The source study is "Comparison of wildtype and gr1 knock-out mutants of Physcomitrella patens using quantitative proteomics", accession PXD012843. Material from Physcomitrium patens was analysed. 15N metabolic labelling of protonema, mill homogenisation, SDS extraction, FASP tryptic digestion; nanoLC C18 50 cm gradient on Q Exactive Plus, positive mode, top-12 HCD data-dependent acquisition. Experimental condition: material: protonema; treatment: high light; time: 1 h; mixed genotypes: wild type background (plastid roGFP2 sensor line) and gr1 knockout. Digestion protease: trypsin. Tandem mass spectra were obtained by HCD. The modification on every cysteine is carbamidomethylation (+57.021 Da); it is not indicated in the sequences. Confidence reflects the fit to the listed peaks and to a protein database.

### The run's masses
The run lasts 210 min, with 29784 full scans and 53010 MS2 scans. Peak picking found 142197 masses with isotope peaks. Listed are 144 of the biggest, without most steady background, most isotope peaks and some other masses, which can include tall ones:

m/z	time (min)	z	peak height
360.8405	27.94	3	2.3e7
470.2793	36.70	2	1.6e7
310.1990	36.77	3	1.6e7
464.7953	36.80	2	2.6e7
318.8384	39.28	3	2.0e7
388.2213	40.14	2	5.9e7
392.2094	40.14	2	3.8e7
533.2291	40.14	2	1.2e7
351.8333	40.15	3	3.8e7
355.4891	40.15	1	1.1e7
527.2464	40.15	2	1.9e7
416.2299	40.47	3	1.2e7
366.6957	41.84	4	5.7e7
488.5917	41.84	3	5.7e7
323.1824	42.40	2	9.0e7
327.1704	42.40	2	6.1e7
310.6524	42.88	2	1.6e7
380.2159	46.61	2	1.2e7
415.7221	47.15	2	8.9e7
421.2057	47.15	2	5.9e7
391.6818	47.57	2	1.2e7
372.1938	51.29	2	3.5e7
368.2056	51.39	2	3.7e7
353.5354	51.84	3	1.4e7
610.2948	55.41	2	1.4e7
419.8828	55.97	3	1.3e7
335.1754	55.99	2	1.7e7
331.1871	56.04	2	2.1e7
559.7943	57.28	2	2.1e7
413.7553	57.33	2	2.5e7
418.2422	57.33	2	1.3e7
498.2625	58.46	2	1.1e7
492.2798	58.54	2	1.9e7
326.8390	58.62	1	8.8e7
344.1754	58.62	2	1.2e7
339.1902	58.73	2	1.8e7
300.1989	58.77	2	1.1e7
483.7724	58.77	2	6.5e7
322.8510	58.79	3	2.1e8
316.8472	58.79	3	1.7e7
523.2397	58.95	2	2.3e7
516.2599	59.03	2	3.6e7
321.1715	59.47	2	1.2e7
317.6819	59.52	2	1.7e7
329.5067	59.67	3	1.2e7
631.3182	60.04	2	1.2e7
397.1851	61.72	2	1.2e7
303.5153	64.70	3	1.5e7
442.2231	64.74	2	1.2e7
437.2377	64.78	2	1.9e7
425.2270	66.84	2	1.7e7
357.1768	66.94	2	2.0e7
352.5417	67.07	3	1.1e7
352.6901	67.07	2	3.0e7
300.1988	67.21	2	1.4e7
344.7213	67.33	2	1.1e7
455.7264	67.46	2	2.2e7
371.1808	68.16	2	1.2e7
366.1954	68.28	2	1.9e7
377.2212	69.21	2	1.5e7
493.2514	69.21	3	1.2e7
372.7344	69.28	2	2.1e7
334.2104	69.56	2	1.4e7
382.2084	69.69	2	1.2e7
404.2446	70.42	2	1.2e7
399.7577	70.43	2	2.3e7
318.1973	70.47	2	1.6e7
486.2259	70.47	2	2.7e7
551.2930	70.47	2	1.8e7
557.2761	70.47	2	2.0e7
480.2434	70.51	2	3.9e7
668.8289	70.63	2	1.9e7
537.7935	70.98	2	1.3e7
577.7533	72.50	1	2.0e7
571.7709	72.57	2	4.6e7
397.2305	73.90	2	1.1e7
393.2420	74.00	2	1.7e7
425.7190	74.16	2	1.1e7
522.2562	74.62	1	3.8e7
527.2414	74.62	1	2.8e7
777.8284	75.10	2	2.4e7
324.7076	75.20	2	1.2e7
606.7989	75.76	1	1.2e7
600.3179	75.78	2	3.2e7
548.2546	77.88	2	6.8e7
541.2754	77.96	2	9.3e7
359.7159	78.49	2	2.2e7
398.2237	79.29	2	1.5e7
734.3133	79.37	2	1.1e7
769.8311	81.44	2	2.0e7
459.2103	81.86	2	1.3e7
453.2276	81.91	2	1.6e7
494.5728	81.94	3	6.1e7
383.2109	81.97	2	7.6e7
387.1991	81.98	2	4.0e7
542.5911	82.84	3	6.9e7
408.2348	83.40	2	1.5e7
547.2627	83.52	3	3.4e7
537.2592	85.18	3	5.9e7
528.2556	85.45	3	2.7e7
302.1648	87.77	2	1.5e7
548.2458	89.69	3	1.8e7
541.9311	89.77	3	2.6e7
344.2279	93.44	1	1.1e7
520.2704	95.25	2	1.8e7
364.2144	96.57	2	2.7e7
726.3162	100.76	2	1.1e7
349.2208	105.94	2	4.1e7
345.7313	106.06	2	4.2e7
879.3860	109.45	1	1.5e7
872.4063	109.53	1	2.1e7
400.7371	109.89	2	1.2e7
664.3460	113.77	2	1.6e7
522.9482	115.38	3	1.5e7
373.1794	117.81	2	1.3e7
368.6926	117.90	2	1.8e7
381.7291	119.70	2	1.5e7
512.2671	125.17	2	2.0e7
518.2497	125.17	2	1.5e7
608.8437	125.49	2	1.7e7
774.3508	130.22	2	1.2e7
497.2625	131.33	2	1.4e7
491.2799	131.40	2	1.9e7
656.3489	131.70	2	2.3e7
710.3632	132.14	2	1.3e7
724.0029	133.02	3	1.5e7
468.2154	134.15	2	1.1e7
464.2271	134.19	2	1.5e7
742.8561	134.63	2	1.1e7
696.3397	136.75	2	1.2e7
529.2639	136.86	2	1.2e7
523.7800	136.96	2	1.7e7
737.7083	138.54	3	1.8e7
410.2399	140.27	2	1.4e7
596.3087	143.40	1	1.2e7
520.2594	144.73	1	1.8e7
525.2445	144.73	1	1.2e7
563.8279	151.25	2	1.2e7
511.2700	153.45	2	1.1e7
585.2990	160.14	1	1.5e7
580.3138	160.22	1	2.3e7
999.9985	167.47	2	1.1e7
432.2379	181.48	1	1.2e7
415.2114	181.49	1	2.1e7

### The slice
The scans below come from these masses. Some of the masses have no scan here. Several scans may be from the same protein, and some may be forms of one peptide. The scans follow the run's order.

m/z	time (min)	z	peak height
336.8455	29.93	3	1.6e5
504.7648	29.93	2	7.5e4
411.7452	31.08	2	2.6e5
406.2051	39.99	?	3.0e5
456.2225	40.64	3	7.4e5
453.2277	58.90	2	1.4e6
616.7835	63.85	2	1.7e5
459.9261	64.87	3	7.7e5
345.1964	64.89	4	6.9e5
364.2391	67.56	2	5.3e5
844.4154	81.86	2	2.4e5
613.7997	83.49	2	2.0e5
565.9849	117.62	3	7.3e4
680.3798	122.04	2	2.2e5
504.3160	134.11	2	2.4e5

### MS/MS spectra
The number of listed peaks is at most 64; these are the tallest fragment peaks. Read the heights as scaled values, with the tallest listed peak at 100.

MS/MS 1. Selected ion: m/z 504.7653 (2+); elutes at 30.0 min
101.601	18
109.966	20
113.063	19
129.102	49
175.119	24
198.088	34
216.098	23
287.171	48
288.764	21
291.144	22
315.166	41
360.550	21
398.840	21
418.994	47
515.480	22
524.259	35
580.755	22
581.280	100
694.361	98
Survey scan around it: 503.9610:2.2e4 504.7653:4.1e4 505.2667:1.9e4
Suggested sequence: ASGVIGPHDR
Match probability: 99%
Identified fragments: y1 = 175.12, y4 = 524.26, y5 = 581.28, y5(2+) = 291.14, y6 = 694.36, b3 = 216.10, b4 = 315.17, b3-18 = 198.09, a4 = 287.17

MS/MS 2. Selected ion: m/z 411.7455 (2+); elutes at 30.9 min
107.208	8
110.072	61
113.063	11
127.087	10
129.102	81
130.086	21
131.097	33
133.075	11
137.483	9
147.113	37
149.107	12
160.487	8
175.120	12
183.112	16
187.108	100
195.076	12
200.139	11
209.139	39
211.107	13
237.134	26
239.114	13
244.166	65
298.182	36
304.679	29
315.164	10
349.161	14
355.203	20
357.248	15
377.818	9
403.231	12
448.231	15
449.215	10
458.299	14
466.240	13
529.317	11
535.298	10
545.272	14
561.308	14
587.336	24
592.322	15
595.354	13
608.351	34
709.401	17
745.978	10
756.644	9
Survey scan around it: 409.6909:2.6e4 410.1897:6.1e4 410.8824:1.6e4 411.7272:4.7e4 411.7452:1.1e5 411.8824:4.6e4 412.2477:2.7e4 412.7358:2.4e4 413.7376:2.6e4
Suggested sequence: LNHTLPK
Match probability: 98%
Identified fragments: y1 = 147.11, y2 = 244.17, y3 = 357.25, y4 = 458.30, y5 = 595.35, y5(2+) = 298.18, y6 = 709.40, y6(2+) = 355.20, b4 = 466.24, y1-18 = 129.10, y1-17 = 130.09, b2-17 = 211.11, b4-18 = 448.23, b4-17 = 449.22, b5-18 = 561.31, a2 = 200.14, precursor-17(2+) = 403.23, immonium H = 110.07

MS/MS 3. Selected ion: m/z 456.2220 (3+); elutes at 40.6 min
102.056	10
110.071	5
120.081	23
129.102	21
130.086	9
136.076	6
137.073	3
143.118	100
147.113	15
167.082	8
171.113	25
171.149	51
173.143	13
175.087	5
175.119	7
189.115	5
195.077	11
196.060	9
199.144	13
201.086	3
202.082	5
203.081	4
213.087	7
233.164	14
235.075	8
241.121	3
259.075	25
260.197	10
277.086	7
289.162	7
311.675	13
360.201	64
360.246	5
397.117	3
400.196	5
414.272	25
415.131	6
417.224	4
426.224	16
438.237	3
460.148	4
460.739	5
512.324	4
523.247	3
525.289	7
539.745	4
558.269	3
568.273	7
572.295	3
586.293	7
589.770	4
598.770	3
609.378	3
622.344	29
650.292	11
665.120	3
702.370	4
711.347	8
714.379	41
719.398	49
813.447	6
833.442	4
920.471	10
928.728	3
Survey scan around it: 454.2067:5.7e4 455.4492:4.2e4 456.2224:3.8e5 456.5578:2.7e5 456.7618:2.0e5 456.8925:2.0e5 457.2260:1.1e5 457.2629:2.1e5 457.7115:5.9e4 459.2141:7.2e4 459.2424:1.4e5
Suggested sequence: GLEM[Oxidation]SNPPVHNR
Match probability: 99%
Identified fragments: y1 = 175.12, y2 = 289.16, y3 = 426.22, y4 = 525.29, y5 = 622.34, y5(2+) = 311.68, y6 = 719.40, y6(2+) = 360.20, y7 = 833.44, y7(2+) = 417.22, y8 = 920.47, y8(2+) = 460.74, b2 = 171.11, y6-17 = 702.37, y10-18(2+) = 589.77, a2 = 143.12, int(SN) = 202.08, int(M[Oxidation]S) = 235.08, int(EM[Oxidation]-18) = 259.08, int(EM[Oxidation]) = 277.09, immonium E = 102.06, immonium H = 110.07

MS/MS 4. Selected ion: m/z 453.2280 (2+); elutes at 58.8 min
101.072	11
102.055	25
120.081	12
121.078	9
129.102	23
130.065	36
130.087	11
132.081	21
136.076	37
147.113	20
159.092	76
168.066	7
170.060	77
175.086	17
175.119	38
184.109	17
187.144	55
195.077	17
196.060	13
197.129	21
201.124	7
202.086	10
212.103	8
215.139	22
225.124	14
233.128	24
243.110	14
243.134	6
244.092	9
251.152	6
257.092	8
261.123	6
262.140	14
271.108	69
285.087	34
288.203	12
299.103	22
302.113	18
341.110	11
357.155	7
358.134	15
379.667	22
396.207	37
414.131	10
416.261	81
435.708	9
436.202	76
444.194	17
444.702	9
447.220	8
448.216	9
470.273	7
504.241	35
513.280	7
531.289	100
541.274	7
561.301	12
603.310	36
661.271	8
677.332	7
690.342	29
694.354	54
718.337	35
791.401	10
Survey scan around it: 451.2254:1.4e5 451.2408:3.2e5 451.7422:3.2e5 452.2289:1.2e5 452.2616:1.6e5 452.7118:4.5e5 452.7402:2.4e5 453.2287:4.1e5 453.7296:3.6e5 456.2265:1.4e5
Suggested sequence: NPYDGAIR
Match probability: 99%
Identified fragments: y1 = 175.12, y2 = 288.20, y4 = 416.26, y5 = 531.29, y6 = 694.35, y7 = 791.40, y7(2+) = 396.21, b2 = 212.10, y5-18 = 513.28, y6-17 = 677.33, b2-17 = 195.08, b3-18 = 357.16, a2 = 184.11, int(DGA) = 244.09, immonium Y = 136.08

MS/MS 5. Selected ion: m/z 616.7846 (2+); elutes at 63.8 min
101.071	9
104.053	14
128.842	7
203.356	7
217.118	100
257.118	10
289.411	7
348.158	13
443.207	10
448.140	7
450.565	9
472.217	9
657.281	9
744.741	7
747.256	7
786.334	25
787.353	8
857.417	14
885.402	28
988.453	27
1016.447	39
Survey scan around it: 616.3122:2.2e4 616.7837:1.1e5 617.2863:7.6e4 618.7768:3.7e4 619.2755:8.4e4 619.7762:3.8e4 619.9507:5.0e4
Suggested sequence: AREDGEQVMPT
Match probability: 85%
Identified fragments: y2 = 217.12, y3 = 348.16, b4 = 472.22, b7 = 786.33, b8 = 885.40, b8(2+) = 443.21, b9 = 1016.45, a9 = 988.45, immonium Q = 101.07, immonium M = 104.05

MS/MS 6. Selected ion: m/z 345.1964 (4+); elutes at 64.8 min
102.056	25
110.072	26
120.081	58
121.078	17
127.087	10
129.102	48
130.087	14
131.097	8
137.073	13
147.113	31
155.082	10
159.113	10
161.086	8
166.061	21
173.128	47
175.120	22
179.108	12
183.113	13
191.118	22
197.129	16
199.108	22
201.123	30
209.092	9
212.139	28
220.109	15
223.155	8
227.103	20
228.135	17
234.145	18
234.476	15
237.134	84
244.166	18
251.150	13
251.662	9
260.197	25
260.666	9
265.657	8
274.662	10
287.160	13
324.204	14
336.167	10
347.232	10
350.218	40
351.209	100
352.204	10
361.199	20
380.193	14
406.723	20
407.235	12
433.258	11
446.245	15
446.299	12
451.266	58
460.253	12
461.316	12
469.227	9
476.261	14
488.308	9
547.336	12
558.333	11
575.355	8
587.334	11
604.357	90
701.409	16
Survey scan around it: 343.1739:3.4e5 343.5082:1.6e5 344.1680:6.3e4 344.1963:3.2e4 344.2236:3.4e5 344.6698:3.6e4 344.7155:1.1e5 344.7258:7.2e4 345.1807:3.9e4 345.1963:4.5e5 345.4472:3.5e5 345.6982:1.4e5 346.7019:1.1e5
Suggested sequence: VHITPEPGFRPK
Match probability: 99%
Identified fragments: y1 = 147.11, y2 = 244.17, y4 = 547.34, y5 = 604.36, y6 = 701.41, y6(2+) = 351.21, y6(3+) = 234.48, b2 = 237.13, b3 = 350.22, b4 = 451.27, b5(2+) = 274.66, y1-18 = 129.10, y1-17 = 130.09, y5-17 = 587.33, y7-18(2+) = 406.72, b4-18 = 433.26, b5-18(2+) = 265.66, int(PG-28) = 127.09, int(PG) = 155.08, int(TP) = 199.11, int(PE-18) = 209.09, int(HI-28) = 223.16, int(PE) = 227.10, int(HI) = 251.15, int(GFR) = 361.20, immonium E = 102.06, immonium H = 110.07, immonium F = 120.08

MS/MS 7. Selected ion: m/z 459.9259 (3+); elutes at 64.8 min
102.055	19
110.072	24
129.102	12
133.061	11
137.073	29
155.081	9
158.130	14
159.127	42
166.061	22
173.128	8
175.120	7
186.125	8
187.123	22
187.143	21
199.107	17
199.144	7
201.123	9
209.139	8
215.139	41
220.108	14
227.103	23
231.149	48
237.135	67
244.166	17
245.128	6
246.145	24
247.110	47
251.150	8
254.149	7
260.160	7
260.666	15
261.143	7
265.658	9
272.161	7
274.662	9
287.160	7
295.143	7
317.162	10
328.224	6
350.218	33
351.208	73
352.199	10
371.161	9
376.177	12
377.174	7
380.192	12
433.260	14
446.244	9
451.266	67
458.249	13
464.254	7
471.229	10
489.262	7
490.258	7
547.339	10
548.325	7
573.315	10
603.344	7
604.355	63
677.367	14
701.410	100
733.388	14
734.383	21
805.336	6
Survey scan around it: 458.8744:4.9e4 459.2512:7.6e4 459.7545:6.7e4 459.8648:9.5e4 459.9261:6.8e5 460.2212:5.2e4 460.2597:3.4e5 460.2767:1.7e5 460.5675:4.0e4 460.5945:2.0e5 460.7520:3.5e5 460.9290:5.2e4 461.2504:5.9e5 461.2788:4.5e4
Same neutral mass as scan 6, in a different charge state and at about the same time. The peaks in common include scan 6's b3, b4, b5(2+), y2, y4, y5, y6 and y6(2+).
Suggested sequence: VHITPEPGFRPK
Match probability: 99%
Identified fragments: y2 = 244.17, y4 = 547.34, y5 = 604.36, y6 = 701.41, y6(2+) = 351.21, y8(2+) = 464.25, b2 = 237.14, b3 = 350.22, b4 = 451.27, b5 = 548.33, b5(2+) = 274.66, b6 = 677.37, y1-18 = 129.10, b4-18 = 433.26, b5-18(2+) = 265.66, a2 = 209.14, int(PG) = 155.08, int(IT-28) = 187.14, int(TP) = 199.11, int(IT) = 215.14, int(PE) = 227.10, int(HI) = 251.15, int(HIT) = 352.20, int(PGFR) = 458.25, immonium E = 102.06, immonium H = 110.07

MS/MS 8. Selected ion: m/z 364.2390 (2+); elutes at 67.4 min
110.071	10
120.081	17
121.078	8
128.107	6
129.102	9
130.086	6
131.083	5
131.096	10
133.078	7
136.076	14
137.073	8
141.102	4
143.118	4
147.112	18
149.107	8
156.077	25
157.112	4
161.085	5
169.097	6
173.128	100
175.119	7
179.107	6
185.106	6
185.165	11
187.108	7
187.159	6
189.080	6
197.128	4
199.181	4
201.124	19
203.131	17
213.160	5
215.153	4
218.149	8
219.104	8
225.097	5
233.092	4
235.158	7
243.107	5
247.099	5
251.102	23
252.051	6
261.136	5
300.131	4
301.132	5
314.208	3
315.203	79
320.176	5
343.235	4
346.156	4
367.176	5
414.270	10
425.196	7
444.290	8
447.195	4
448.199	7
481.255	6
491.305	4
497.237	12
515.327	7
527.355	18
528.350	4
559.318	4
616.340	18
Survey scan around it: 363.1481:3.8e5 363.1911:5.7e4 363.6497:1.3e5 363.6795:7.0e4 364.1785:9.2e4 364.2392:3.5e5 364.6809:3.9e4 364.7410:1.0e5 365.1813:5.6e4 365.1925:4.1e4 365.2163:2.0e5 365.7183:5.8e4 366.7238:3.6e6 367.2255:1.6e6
Suggested sequence: SLIVPAK
Match probability: 75%
Identified fragments: y1 = 147.11, y2 = 218.15, y3 = 315.20, y4 = 414.27, y5 = 527.36, b2 = 201.12, b3 = 314.21, y1-18 = 129.10, y1-17 = 130.09, a2 = 173.13

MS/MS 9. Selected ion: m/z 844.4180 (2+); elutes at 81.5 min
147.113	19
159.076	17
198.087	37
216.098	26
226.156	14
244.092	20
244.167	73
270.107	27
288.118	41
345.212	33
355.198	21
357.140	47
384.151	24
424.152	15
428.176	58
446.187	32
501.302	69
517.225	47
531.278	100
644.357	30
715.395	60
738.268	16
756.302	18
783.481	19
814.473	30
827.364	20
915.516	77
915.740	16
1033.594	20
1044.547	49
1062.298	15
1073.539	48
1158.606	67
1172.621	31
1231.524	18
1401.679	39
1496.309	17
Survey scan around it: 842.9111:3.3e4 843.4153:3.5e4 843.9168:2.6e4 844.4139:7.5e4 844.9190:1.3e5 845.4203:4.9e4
Suggested sequence: AGSADQNETVAIGETPK
Match probability: 90%
Identified fragments: y1 = 147.11, y2 = 244.17, y3 = 345.21, y5 = 531.28, y6 = 644.36, y7 = 715.40, y8 = 814.47, y9 = 915.52, y10 = 1044.55, y11 = 1158.61, y13 = 1401.68, b3 = 216.10, y2-18 = 226.16, b3-18 = 198.09, b5-18 = 384.15, int(SA) = 159.08, int(DQ) = 244.09, int(GET-18) = 270.11, int(GET) = 288.12

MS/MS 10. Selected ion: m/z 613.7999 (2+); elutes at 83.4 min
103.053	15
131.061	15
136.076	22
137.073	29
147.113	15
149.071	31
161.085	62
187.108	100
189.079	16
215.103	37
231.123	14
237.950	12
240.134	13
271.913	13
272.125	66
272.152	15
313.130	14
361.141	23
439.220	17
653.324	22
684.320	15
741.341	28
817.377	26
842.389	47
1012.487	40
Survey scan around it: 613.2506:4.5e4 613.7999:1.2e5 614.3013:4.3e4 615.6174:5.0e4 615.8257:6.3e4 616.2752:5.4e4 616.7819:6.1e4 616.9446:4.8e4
Suggested sequence: DVGLTGSSAYEK
Match probability: 99%
Identified fragments: y1 = 147.11, y3 = 439.22, y6 = 684.32, y7 = 741.34, y8 = 842.39, y10 = 1012.49, b2 = 215.10, b3 = 272.13, a2 = 187.11, immonium Y = 136.08

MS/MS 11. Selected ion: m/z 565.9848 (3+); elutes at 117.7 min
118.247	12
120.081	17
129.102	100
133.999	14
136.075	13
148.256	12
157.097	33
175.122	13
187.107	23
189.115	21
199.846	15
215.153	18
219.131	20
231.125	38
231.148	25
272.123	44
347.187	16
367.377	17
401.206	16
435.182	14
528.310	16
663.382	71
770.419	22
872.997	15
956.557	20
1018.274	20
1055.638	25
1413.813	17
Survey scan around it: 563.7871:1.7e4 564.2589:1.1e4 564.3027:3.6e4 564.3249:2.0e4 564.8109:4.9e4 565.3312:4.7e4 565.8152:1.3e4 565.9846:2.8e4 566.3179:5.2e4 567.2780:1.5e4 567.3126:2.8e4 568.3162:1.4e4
Suggested sequence: GVDVGNVVQVRPSLEK
Match probability: 90%
Identified fragments: y8 = 956.56, y9 = 1055.64, y9(2+) = 528.31, y12(2+) = 663.38, y14(2+) = 770.42, b2 = 157.10, b3 = 272.12, a2 = 129.10

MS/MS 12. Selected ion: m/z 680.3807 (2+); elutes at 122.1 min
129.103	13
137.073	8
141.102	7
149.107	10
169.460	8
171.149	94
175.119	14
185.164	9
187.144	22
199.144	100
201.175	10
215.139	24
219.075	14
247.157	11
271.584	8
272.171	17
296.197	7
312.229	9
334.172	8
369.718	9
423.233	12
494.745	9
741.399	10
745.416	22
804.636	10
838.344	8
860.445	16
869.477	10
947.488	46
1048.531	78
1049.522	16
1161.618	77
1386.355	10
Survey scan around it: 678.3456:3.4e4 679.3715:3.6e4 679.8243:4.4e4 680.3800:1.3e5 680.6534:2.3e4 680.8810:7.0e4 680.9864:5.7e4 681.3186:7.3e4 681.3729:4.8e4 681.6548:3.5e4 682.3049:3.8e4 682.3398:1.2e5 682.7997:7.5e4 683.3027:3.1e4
Suggested sequence: VVLTSDNTELLR
Match probability: 99%
Identified fragments: y1 = 175.12, y6 = 745.42, y7 = 860.45, y8 = 947.49, y9 = 1048.53, y10 = 1161.62, b2 = 199.14, b3 = 312.23, a2 = 171.15, int(LT-28) = 187.14, int(LT) = 215.14

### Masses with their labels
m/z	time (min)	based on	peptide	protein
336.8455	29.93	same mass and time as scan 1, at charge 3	ASGVIGPHDR	a variant or close relative of threonine synthase (A0A2K1K7M9)
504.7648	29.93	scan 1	ASGVIGPHDR	a variant or close relative of threonine synthase (A0A2K1K7M9)
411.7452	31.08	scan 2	LNHTLPK	BAHD family acyltransferase, clade V (A9RLD4)
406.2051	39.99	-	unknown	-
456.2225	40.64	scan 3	GLEM[Oxidation]SNPPVHNR	BAHD family acyltransferase, clade V (A9RLD4)
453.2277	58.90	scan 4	NPYDGAIR	BAHD family acyltransferase, clade V (A9RLD4)
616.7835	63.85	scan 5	AREDGEQVMPT	BAHD family acyltransferase, clade V (A9RLD4)
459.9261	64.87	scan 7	VHITPEPGFRPK	BAHD family acyltransferase, clade V (A9RLD4)
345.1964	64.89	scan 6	VHITPEPGFRPK	BAHD family acyltransferase, clade V (A9RLD4)
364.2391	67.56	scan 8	SLIVPAK (uncertain)	Bicarbonate transporter-like transmembrane domain-containing protein (A0A7I4ATU0), if the peptide is right
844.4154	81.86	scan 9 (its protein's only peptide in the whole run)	AGSADQNETVAIGETPK	Uncharacterized protein (A0A2K1KIX7) (rests on one peptide)
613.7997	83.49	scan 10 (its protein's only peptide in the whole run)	DVGLTGSSAYEK	EF1Bgamma2 (rests on one peptide)
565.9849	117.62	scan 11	GVDVGNVVQVRPSLEK	Mce/MlaD domain-containing protein (A0A2K1JPR4)
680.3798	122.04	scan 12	VVLTSDNTELLR	Mce/MlaD domain-containing protein (A0A2K1JPR4)
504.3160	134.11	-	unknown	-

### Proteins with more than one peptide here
- Scans 2, 3, 4, 5, 6 and 7: 5 peptides of BAHD family acyltransferase, clade V (LOC112293457, A9RLD4). These scans cover residues 44-54, 176-187, 192-203, 286-292 and 391-398 of its 433 residues.
- Scans 11 and 12: 2 peptides of Mce/MlaD domain-containing protein (LOC112289394, A0A2K1JPR4). These scans cover residues 203-218 and 378-389 of its 435 residues.